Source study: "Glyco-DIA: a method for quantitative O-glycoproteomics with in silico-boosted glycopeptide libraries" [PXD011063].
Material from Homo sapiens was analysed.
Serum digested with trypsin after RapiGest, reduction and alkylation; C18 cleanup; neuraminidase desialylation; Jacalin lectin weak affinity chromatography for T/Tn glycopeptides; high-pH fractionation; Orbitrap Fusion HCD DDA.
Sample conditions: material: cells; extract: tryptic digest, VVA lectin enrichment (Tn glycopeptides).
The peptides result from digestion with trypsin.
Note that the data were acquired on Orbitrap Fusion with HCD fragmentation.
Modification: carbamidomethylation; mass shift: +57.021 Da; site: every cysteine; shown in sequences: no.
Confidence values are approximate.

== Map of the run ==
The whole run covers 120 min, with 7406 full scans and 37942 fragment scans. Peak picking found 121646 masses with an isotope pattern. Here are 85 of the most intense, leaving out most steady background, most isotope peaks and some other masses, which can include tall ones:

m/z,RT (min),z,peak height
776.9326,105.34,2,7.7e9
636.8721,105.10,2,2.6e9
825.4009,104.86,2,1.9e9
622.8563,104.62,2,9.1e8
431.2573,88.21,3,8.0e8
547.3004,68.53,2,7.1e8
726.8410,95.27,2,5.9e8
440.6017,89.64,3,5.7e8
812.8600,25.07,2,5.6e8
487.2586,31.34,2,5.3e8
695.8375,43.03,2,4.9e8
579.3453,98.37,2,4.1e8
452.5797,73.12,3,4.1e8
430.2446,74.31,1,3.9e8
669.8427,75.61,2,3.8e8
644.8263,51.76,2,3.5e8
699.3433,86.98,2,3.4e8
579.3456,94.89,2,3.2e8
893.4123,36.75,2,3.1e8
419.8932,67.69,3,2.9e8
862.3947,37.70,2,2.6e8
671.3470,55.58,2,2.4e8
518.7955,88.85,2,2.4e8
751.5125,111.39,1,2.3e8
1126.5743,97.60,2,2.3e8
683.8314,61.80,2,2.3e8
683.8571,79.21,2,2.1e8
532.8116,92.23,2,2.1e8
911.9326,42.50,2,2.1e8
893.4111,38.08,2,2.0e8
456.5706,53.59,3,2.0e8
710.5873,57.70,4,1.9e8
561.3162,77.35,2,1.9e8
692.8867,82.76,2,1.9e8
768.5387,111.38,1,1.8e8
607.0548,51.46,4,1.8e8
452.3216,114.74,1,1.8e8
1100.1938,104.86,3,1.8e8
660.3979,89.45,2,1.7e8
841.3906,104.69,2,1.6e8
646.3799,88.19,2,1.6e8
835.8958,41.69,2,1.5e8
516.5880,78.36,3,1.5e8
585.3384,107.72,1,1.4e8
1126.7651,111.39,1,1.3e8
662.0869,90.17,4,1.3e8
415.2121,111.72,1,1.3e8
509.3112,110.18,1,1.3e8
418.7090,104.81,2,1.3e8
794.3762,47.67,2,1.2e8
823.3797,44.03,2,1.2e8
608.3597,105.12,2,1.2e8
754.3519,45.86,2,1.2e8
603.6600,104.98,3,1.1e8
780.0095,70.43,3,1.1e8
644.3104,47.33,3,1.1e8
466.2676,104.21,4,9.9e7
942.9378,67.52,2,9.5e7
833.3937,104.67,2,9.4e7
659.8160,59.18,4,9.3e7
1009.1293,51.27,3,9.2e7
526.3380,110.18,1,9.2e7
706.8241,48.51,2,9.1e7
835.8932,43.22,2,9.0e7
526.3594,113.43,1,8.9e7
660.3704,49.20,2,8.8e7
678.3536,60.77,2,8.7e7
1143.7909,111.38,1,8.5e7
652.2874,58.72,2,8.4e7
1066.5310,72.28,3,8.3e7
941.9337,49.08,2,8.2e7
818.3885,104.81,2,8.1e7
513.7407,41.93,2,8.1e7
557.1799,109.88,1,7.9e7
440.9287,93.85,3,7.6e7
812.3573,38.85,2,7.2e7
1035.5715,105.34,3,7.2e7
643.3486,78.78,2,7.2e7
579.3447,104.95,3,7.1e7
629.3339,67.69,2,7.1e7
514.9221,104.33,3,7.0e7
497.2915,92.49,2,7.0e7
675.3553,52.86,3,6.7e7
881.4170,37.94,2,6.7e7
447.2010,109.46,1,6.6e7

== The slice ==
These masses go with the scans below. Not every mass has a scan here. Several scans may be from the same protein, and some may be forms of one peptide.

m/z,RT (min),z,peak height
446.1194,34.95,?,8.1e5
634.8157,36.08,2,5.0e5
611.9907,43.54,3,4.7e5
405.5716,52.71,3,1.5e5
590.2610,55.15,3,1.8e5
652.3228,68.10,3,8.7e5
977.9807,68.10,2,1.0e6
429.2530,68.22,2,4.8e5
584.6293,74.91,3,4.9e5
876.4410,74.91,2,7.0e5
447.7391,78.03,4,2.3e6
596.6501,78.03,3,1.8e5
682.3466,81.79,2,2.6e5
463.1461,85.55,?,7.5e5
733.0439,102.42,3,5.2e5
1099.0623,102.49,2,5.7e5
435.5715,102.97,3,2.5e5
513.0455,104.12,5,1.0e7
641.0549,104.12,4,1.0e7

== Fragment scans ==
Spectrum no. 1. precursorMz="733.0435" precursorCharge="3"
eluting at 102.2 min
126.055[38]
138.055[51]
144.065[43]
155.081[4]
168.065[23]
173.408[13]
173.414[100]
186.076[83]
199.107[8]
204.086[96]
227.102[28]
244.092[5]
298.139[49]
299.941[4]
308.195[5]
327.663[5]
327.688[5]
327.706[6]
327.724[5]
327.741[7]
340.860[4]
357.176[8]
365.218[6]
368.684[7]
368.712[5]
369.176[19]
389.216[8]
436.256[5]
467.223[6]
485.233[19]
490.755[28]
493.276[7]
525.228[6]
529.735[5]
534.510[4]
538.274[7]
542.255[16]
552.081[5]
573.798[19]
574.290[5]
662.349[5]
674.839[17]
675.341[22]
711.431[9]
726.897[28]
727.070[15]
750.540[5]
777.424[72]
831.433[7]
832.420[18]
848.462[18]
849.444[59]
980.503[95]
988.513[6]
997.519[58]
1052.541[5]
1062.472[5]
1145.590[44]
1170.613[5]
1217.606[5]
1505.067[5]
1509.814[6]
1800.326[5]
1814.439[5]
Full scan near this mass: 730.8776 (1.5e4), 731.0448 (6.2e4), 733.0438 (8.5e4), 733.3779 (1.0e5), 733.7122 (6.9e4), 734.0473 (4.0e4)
Interpreted peaks: no assignments
Proposed sequence: unknown

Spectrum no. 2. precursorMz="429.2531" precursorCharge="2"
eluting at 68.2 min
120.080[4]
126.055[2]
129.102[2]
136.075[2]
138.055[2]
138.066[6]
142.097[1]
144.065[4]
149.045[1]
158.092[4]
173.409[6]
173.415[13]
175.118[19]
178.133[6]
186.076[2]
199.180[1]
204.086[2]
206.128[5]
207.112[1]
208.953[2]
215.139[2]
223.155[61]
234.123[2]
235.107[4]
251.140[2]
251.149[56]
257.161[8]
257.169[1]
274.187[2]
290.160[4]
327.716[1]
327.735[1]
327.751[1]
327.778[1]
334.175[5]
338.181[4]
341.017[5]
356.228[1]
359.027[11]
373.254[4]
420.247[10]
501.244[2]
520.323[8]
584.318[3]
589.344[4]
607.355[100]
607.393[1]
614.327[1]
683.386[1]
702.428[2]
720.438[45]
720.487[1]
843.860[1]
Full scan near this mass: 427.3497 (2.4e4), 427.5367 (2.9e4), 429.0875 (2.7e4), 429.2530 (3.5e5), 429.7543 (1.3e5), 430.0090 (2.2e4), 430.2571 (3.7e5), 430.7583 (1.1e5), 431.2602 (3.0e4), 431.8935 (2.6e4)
Interpreted peaks: y5 607.355, a2 223.155, b2 251.149, y6 720.438, y1 175.118, prec-H2O^2 420.247, y2-NH3 257.161, y4 520.323, int. SFV 334.175, y5-H2O 589.344, y1-NH3 158.092, int. SF 235.107, y3 373.254, b3 338.181, Imm-F 120.080, b5 584.318, b4-H2O^2 234.123, y6-H2O 702.428, y2 274.187, int. SF-CO 207.112, b6 683.386, y3-NH3 356.228
Proposed sequence: HLSFVVR - 0.99

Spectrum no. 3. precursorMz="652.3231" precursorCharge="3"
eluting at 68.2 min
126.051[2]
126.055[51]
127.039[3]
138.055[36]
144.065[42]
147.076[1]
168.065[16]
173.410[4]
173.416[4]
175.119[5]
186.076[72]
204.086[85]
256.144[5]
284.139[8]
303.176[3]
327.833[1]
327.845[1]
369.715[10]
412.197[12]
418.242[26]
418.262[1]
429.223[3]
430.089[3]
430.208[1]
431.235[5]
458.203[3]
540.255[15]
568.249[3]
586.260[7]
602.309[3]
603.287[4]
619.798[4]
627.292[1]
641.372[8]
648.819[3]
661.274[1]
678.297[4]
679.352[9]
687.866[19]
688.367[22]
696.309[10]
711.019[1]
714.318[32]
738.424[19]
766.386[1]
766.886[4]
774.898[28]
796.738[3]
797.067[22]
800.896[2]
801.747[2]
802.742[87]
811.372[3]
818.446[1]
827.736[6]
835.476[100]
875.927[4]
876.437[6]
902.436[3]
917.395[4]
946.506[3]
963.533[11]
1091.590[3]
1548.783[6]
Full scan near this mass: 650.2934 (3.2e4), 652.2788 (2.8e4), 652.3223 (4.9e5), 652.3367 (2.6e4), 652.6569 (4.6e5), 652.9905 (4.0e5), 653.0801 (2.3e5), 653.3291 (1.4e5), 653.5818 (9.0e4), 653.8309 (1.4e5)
Interpreted peaks: y7 835.476, oxonium HexNAc 204.086, oxonium HexNAc-H2O 186.076, oxonium HexNAc fragment 144.065, oxonium HexNAc fragment 138.055, b6 714.318, Y0^2 774.898, y7^2 418.242, y11^2+i 688.367, y11^2 687.866, y6 738.424, oxonium HexNAc-2H2O 168.065, int. PWQQ 540.255, int. PWQ 412.197, y8 963.533, y6^2 369.715, b6-H2O 696.309, y11-NH3^2 679.352, y5 641.372, int. PW 284.139, b5 586.260, Y0 1548.783, Y1^2 876.437, y1 175.119, y3 431.235, int. PW-CO 256.144, b5-H2O 568.249, y8-NH3 946.506, y9 1091.590, b4 458.203, y2 303.176, b7 811.372, a4 430.208, y7-NH3 818.446, a2 147.076
Proposed sequence: SSPWQQPPPLQQR plus O-linked sugar of composition HexNAc2 (+406.159 Da), site not determined - 0.90

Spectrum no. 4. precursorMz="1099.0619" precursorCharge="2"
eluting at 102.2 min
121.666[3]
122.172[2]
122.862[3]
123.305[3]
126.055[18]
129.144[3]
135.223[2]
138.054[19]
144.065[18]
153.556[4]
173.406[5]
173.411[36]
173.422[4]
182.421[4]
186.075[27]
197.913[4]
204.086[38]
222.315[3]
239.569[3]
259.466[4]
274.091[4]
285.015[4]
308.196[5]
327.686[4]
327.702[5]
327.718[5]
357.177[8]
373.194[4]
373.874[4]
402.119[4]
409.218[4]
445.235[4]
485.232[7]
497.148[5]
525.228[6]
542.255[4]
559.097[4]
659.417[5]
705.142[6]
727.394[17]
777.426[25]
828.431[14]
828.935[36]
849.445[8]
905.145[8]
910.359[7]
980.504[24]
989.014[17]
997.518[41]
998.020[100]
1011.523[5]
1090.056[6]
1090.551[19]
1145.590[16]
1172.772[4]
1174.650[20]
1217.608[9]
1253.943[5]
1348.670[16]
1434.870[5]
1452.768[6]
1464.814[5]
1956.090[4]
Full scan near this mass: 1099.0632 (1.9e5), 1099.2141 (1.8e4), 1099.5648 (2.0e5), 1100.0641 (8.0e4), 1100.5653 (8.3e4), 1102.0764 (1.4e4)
Interpreted peaks: no assignments
Proposed sequence: no peptide assigned

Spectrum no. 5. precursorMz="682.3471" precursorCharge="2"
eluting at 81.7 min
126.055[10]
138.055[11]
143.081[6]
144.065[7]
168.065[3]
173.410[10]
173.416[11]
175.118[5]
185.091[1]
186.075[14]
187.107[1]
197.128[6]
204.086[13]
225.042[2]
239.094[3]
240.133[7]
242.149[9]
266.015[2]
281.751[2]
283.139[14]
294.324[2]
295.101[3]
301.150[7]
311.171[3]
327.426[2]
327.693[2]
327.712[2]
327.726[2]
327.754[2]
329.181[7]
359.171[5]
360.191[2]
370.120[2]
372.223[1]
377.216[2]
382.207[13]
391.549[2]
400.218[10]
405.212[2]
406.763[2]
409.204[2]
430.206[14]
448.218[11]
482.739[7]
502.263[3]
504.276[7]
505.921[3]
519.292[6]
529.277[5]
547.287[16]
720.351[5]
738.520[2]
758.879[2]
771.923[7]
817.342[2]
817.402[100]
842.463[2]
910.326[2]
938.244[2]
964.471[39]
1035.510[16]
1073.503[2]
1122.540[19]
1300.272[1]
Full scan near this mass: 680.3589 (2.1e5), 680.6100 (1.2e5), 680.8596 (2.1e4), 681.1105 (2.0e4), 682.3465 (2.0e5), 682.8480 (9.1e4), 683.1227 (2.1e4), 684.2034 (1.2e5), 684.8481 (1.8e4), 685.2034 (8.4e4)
Interpreted peaks: y7 817.402, y8 964.471, y10 1122.540, b6 547.287, y9 1035.510, b5-H2O 382.207, b5 400.218, b3 242.149, y4 504.276, y8^2 482.739, b4 329.181, b2 143.081, a6 519.292, b6-H2O 529.277, y1 175.118, y6 720.351, b4-H2O 311.171, y7^2 409.204, int. VSAF 405.212, int. VS 187.107, a5 372.223
Proposed sequence: AAVSAFPTDSLER - 0.99

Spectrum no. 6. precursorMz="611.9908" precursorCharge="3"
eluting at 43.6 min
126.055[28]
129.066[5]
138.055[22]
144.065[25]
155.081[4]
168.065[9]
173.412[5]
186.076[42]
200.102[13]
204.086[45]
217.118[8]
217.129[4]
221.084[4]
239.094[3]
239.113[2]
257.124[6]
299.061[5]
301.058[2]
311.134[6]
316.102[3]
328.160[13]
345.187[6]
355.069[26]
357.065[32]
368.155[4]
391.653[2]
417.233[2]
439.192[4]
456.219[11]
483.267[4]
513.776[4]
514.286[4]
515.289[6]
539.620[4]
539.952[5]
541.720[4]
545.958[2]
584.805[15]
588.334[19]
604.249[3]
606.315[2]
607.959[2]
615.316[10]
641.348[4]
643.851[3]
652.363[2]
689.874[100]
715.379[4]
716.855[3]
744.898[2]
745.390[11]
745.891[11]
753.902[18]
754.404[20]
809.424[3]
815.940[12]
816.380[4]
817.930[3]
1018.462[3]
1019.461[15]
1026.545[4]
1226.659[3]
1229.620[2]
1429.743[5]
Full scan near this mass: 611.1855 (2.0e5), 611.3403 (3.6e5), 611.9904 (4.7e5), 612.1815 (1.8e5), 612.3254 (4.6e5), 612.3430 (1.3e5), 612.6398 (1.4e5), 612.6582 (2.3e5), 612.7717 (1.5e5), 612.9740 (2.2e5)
Interpreted peaks: no assignments
Proposed sequence: unknown

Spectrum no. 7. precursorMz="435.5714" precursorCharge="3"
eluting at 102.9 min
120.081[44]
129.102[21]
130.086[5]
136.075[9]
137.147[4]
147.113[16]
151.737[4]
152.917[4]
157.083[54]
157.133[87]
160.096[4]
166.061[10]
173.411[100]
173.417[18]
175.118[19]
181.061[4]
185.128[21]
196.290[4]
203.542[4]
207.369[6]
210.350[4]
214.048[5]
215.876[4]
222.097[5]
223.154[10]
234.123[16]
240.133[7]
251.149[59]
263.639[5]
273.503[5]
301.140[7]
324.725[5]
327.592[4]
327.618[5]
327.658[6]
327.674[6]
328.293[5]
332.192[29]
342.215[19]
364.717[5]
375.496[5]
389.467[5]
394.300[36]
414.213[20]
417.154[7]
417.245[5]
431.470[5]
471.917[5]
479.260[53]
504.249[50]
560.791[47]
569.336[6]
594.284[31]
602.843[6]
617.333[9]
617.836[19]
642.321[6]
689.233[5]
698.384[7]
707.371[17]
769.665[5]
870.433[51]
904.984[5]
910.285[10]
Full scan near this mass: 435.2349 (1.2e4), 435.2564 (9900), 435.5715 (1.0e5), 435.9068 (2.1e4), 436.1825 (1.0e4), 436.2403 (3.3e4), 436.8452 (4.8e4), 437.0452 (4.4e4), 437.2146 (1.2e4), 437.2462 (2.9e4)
Interpreted peaks: a2 157.133, int. LH 251.149, y4 479.260, y7 870.433, y8^2 504.249, y9^2 560.791, Imm-F 120.081, y5 594.284, y3 332.192, y1-H2O 129.102, b2 185.128, int. LHY 414.213, y6 707.371, y1 147.113, int. LH-CO 223.154, y10^2 617.333, Imm-Y 136.075, y4^2 240.133, y1-NH3 130.086
Proposed sequence: ALLHYLDFGQK - 0.99

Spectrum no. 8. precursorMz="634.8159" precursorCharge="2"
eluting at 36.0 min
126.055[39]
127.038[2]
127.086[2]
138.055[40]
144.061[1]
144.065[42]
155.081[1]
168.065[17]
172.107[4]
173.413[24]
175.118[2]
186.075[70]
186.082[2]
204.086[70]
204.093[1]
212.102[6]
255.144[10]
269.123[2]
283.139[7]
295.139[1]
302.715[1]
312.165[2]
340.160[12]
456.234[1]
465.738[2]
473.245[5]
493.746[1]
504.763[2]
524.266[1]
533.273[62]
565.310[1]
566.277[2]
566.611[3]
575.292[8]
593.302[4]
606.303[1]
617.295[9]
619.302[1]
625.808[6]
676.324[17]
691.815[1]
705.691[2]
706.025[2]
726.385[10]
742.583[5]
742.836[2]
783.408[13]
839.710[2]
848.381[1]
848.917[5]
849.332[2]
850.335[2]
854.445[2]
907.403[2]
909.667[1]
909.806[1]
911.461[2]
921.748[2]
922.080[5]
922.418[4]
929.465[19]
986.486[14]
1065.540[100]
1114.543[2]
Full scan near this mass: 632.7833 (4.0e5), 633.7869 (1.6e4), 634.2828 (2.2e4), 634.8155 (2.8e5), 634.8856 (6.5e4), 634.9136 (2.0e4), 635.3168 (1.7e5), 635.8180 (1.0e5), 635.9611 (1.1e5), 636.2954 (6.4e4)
Interpreted peaks: Y0 1065.540, oxonium HexNAc-H2O 186.075, oxonium HexNAc 204.086, Y0^2 533.273, oxonium HexNAc fragment 144.065, oxonium HexNAc fragment 138.055, oxonium HexNAc-2H2O 168.065, y9 783.408, b5 340.160, a4 255.144, y8 726.385, b8-H2O 575.292, b4 283.139, b3 212.102, y5 473.245, b8 593.302, y12^2 504.763, y11 911.461, a5 312.165, y10 854.445, a2 127.086, y1 175.118, b2 155.081, y11^2 456.234, a8 565.310
Proposed sequence: GPGAGPGVGGPS[Glycan:O-HexNAc1]R - 0.90

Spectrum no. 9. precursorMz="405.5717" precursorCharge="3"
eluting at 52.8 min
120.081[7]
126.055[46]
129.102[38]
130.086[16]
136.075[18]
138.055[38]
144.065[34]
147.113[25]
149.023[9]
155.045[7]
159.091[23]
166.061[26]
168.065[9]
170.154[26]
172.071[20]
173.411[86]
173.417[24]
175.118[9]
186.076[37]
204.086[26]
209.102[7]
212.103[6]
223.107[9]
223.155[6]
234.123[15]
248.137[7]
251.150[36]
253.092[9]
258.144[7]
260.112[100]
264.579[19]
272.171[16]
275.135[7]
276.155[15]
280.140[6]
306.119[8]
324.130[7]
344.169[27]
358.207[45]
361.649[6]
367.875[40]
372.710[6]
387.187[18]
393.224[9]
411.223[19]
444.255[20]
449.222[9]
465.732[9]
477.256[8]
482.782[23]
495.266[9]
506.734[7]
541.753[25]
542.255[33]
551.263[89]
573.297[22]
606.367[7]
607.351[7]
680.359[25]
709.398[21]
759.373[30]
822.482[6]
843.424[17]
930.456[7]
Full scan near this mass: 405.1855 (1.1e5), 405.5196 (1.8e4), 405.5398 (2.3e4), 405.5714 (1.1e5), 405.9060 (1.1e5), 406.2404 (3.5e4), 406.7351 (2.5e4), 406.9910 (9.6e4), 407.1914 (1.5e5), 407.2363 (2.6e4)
Interpreted peaks: y3 358.207, y10^3 367.875, y1-H2O 129.102, b2 251.150, y1 147.113, y9^2 482.782, y6 709.398, y1-NH3 130.086, y4 495.266, b4 393.224, y4-H2O 477.256, b6 607.351, y4^2 248.137, a2 223.155, y7 822.482
Proposed sequence: IHAAITLHPNK - 0.99

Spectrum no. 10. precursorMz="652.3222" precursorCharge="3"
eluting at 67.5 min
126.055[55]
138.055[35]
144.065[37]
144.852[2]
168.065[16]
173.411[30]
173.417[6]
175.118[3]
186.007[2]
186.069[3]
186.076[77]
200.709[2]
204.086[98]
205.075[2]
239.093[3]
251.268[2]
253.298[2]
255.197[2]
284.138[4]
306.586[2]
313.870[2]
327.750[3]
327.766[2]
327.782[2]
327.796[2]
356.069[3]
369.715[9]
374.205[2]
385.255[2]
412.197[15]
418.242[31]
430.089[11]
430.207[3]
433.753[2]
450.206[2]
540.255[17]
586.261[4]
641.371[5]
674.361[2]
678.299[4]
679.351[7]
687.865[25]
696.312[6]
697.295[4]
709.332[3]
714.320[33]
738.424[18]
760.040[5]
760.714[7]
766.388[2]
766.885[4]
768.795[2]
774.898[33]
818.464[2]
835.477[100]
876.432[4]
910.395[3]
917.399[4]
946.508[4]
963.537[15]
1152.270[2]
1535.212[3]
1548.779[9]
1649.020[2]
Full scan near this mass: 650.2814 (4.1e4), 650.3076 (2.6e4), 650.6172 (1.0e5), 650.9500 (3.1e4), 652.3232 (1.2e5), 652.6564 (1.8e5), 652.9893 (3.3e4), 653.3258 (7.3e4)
Interpreted peaks: y7 835.477, oxonium HexNAc 204.086, oxonium HexNAc-H2O 186.076, oxonium HexNAc fragment 144.065, oxonium HexNAc fragment 138.055, b6 714.320, Y0^2 774.898, y7^2 418.242, y11^2 687.865, y6 738.424, int. PWQQ 540.255, oxonium HexNAc-2H2O 168.065, int. PWQ 412.197, y8 963.537, y6^2 369.715, Y0 1548.779, y11-NH3^2 679.351, b6-H2O 696.312, y5 641.371, b5 586.261, y8-NH3 946.508, int. PW 284.138, Y1^2 876.432, b6-NH3 697.295, y1 175.118
Proposed sequence: SSPWQQPPPLQQR, carrying O-linked sugar of composition HexNAc2 (+406.159 Da) at an undetermined site - 0.90

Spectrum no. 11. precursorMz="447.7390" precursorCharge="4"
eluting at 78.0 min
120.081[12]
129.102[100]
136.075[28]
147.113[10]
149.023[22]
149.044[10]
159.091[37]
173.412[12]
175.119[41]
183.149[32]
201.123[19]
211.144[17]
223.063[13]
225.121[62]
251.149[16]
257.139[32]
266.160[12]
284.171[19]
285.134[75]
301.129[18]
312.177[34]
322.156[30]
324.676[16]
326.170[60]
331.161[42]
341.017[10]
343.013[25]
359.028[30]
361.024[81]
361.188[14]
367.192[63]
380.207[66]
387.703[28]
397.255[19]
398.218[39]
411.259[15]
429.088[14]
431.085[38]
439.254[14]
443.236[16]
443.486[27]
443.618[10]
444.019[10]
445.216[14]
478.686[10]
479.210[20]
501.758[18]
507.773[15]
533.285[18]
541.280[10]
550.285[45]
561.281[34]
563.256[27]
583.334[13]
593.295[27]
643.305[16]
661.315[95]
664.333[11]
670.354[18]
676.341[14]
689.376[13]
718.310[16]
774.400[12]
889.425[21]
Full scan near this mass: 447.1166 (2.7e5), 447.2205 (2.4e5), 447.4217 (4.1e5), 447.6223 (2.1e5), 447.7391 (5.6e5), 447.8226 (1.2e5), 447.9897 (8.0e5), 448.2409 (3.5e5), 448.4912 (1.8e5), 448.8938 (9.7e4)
Interpreted peaks: y5 661.315, b2 285.134, b3-H2O 380.207, y9^3 367.192, y3^2 225.121, int. PLD 326.170, y9^2 550.285, y5^2 331.161, y1 175.119, b3 398.218, b4 561.281, y2 312.177, int. PL-CO 183.149, a2 257.139, y5-H2O^2 322.156, Imm-Y 136.075, y6^2 387.703, prec-NH3^4 443.486, y7 889.425, a4 533.285, b11^2 670.354, y8^2 501.758, int. PL 211.144, prec-H2O^4 443.236, y5-H2O 643.305, b8^2 507.773, y7^2 445.216, int. PLDI 439.254, b5 689.376, y6 774.400, Imm-F 120.081, y9-H2O^2 541.280
Proposed sequence: HFLYKPLDIPDHHR - 0.99

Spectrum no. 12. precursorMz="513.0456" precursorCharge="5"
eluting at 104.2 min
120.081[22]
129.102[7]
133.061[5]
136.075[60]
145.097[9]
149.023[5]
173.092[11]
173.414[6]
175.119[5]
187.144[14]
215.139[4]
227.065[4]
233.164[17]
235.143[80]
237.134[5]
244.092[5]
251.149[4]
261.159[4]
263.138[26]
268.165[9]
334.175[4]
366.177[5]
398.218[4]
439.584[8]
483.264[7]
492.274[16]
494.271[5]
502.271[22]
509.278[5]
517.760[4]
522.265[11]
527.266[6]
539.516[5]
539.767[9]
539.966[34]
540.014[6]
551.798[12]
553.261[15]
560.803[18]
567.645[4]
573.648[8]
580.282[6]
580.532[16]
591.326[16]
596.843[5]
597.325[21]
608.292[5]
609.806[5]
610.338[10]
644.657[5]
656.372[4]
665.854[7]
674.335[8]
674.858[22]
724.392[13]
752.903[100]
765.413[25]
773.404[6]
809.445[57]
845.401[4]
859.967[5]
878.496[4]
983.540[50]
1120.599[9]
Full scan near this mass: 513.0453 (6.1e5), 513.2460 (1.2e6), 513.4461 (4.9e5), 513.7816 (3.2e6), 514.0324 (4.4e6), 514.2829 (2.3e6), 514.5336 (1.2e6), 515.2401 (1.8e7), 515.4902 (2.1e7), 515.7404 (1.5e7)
Interpreted peaks: Imm-Y 136.075, Imm-F 120.081, y9^2 553.261, y11-H2O^2 674.335, b2 244.092, y1 175.119, y10^2 609.806, y7 845.401, b2-NH3 227.065
Proposed sequence: DQYSHLLSDHFLPYQGHNSFR - 0.90

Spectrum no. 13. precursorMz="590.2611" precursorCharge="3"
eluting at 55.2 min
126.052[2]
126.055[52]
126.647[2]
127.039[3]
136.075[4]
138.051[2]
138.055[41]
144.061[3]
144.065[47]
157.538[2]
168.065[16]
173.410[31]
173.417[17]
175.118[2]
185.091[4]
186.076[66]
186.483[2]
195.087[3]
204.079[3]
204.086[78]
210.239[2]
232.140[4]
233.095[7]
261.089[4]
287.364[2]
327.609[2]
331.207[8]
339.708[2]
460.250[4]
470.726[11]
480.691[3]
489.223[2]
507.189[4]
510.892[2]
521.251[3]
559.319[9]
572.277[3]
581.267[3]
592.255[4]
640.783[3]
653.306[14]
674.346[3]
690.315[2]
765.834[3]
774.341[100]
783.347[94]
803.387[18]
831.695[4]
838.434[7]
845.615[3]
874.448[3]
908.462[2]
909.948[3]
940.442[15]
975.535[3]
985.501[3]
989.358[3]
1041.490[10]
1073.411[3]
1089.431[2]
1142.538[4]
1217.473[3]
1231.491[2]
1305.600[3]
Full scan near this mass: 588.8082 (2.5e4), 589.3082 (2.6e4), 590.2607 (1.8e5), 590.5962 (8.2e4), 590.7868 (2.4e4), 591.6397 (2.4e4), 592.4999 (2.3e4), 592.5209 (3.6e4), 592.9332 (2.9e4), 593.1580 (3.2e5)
Interpreted peaks: Y0^2 783.347, oxonium HexNAc 204.086, oxonium HexNAc-H2O 186.076, oxonium HexNAc fragment 144.065, oxonium HexNAc fragment 138.055, y7 803.387, oxonium HexNAc-2H2O 168.065, y8 940.442, y11^2 653.306, y8^2 470.726, y9 1041.490, y5 559.319, y3 331.207, a2 233.095, y4 460.250, b4-H2O 507.189, b2 261.089, y10 1142.538, Imm-Y 136.075, y2 232.140, b10-H2O 1217.473, y6 674.346, y11 1305.600, y9^2 521.251, b8-H2O 989.358, y1 175.118
Proposed sequence: EMYTTHEDVEVGR plus O-linked sugar of composition HexNAc1 (+203.079 Da), site not determined - 0.90

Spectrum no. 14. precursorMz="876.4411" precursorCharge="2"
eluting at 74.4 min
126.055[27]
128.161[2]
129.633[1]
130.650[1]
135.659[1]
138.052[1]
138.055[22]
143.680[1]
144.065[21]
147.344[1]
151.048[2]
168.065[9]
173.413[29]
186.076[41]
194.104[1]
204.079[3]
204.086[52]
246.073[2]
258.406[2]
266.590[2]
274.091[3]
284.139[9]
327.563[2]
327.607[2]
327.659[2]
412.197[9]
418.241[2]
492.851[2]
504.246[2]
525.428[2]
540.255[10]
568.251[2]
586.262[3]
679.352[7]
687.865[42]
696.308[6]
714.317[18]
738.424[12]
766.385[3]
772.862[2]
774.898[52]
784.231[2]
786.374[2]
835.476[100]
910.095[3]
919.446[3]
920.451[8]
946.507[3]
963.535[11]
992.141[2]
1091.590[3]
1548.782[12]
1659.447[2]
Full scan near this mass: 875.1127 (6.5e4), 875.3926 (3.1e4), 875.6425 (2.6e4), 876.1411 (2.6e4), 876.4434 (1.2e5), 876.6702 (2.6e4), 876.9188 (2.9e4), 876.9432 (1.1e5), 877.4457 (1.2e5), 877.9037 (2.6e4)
Interpreted peaks: y7 835.476, oxonium HexNAc 204.086, Y0^2 774.898, y11^2 687.865, oxonium HexNAc-H2O 186.076, oxonium HexNAc fragment 138.055, oxonium HexNAc fragment 144.065, b6 714.317, y6 738.424, Y0 1548.782, y8 963.535, int. PWQQ 540.255, int. PWQ 412.197, oxonium HexNAc-2H2O 168.065, int. PW 284.139, y11-NH3^2 679.352, b6-H2O 696.308, y8-NH3 946.507, b5 586.262, y9 1091.590, b5-H2O 568.251, y7^2 418.241
Proposed sequence: SSPWQQPPPLQQR, carrying O-linked sugar of composition HexNAc1 (+203.079 Da) at an undetermined site - 0.90

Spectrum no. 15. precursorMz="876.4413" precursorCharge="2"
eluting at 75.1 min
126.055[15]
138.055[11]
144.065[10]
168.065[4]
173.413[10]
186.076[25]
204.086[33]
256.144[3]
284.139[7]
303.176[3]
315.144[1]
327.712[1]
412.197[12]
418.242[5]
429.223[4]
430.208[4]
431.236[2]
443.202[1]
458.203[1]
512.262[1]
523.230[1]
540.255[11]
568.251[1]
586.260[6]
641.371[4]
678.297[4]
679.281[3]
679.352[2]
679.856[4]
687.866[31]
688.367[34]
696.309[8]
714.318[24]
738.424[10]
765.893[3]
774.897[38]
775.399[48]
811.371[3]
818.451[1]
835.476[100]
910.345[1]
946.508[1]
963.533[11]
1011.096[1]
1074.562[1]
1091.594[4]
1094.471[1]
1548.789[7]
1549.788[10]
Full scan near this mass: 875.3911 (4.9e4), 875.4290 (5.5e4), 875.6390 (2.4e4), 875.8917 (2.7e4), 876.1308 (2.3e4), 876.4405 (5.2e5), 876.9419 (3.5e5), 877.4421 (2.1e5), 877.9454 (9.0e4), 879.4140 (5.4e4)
Interpreted peaks: y7 835.476, Y0^2+i 775.399, Y0^2 774.897, y11^2+i 688.367, oxonium HexNAc 204.086, y11^2 687.866, oxonium HexNAc-H2O 186.076, b6 714.318, int. PWQ 412.197, oxonium HexNAc fragment 138.055, int. PWQQ 540.255, y8 963.533, oxonium HexNAc fragment 144.065, y6 738.424, Y0+i 1549.788, b6-H2O 696.309, int. PW 284.139, Y0 1548.789, b5 586.260, y7^2 418.242, oxonium HexNAc-2H2O 168.065, a4 430.208, y9 1091.594, y5 641.371, y11-NH3^2+i 679.856, int. PW-CO 256.144, b7 811.371, y2 303.176, y11-NH3^2 679.352, y3 431.236, y8-NH3 946.508, y9-NH3 1074.562, b4 458.203, int. WQ 315.144, y7-NH3 818.451, b5-H2O 568.251, int. WQQ 443.202
Proposed sequence: SSPWQQPPPLQQR + O-linked sugar of composition HexNAc1 (+203.079 Da) (site open) - 0.90

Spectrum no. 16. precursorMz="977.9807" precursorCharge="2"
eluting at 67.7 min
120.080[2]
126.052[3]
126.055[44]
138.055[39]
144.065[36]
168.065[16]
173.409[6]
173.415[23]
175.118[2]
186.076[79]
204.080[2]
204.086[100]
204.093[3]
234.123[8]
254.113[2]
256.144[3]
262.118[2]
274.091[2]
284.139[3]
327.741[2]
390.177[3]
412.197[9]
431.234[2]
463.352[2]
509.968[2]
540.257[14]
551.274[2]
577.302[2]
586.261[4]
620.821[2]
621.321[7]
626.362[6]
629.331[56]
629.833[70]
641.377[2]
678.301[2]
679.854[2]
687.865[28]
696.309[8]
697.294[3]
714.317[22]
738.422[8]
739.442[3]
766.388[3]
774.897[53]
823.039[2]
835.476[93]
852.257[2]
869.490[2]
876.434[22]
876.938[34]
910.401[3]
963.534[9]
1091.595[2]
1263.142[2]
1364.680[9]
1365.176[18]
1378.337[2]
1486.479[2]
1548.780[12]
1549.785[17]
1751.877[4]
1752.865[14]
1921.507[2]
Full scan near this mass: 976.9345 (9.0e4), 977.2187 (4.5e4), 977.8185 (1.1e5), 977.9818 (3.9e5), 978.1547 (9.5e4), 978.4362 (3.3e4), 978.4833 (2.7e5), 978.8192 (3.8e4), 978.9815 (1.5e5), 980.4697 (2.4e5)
Interpreted peaks: oxonium HexNAc 204.086, y7 835.476, oxonium HexNAc-H2O 186.076, Y0^2 774.897, oxonium HexNAc fragment 138.055, oxonium HexNAc fragment 144.065, Y1^2+i 876.938, y11^2 687.865, b6 714.317, Y1^2 876.434, Y0+i 1549.785, oxonium HexNAc-2H2O 168.065, int. PWQQ 540.257, Y0 1548.780, y8 963.534, int. PWQ 412.197, y6 738.422, b6-H2O 696.309, b5 586.261, Y1 1751.877, int. PW 284.139, b6-NH3 697.294, int. PW-CO 256.144, y9 1091.595, y5 641.377, y3 431.234, b3-H2O 254.113, y1 175.118
Proposed sequence: SSPWQQPPPLQQR plus O-linked sugar of composition HexNAc2 (+406.159 Da), site not determined - 0.90

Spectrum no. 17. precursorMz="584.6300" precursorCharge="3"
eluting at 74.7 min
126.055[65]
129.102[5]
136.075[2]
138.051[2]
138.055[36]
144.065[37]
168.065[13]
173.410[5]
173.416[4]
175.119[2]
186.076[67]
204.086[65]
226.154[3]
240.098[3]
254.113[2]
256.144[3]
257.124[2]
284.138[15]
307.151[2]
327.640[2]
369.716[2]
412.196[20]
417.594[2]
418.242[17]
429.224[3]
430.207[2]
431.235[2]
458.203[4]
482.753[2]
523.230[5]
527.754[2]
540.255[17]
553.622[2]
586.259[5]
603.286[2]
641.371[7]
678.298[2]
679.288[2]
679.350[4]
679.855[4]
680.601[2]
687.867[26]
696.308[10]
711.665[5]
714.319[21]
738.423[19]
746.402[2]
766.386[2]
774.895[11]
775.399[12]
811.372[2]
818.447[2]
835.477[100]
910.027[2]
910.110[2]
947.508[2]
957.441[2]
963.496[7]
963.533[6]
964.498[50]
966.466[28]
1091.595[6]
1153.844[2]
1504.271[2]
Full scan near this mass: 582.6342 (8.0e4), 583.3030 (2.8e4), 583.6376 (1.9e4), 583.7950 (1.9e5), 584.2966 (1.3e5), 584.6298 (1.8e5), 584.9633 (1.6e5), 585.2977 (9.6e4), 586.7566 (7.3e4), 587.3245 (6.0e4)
Interpreted peaks: y7 835.477, oxonium HexNAc-H2O 186.076, oxonium HexNAc 204.086, oxonium HexNAc fragment 144.065, oxonium HexNAc fragment 138.055, y11^2 687.867, b6 714.319, int. PWQ 412.196, y6 738.423, int. PWQQ 540.255, y7^2 418.242, int. PW 284.138, oxonium HexNAc-2H2O 168.065, Y0^2+i 775.399, Y0^2 774.895, b6-H2O 696.308, y5 641.371, y8 963.533, y9 1091.595, b5 586.259, b4 458.203, y11-NH3^2+i 679.855, y11-NH3^2 679.350, int. PW-CO 256.144, y7-NH3 818.447, y6^2 369.716, y3 431.235, a4 430.207, int. QQ 257.124, b3-H2O 254.113, y1 175.119, b7 811.372
Proposed sequence: SSPWQQPPPLQQR with O-linked sugar of composition HexNAc1 (+203.079 Da); the site is not settled - 0.90

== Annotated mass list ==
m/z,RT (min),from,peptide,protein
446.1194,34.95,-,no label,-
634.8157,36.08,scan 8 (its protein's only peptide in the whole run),GPGAGPGVGGPS[Glycan:O-HexNAc1]R,EMILIN1 (rests on one peptide)
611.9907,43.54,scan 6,no label,-
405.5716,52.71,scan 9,IHAAITLHPNK,CHSY3
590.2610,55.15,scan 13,EMYTTHEDVEVGR + O-linked sugar of composition HexNAc1 (+203.079 Da) (site open),CHSY3 (or a close relative)
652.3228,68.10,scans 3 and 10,"SSPWQQPPPLQQR, carrying O-linked sugar of composition HexNAc2 (+406.159 Da) at an undetermined site",CHSY3
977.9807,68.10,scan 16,"SSPWQQPPPLQQR plus O-linked sugar of composition HexNAc2 (+406.159 Da), site not determined",CHSY3
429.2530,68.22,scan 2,HLSFVVR,USP9X
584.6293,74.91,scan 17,"SSPWQQPPPLQQR and O-linked sugar of composition HexNAc1 (+203.079 Da), position not fixed by the fragments",CHSY3
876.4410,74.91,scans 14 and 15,SSPWQQPPPLQQR with O-linked sugar of composition HexNAc1 (+203.079 Da); the site is not settled,CHSY3
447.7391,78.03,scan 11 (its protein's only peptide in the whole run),HFLYKPLDIPDHHR,MON1B (rests on one peptide)
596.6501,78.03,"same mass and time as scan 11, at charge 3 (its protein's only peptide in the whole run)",HFLYKPLDIPDHHR,MON1B (rests on one peptide)
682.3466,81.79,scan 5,AAVSAFPTDSLER,IRS4
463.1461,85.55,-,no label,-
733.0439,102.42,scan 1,no label,-
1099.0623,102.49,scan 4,no label,-
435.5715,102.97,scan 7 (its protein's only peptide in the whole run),ALLHYLDFGQK,DHX34 (rests on one peptide)
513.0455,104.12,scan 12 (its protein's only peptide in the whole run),DQYSHLLSDHFLPYQGHNSFR,TRMT11 (rests on one peptide)
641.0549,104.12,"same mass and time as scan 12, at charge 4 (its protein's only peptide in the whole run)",DQYSHLLSDHFLPYQGHNSFR,TRMT11 (rests on one peptide)

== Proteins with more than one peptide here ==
- Scans 3, 9, 10, 13, 14, 15, 16 and 17: 3 peptides of Chondroitin sulfate synthase 3 (CHSY3, Q70JA7). These scans cover residues 100-112, 335-347 and 387-397 of its 882 residues. 1 of the peptides could also come from a close relative.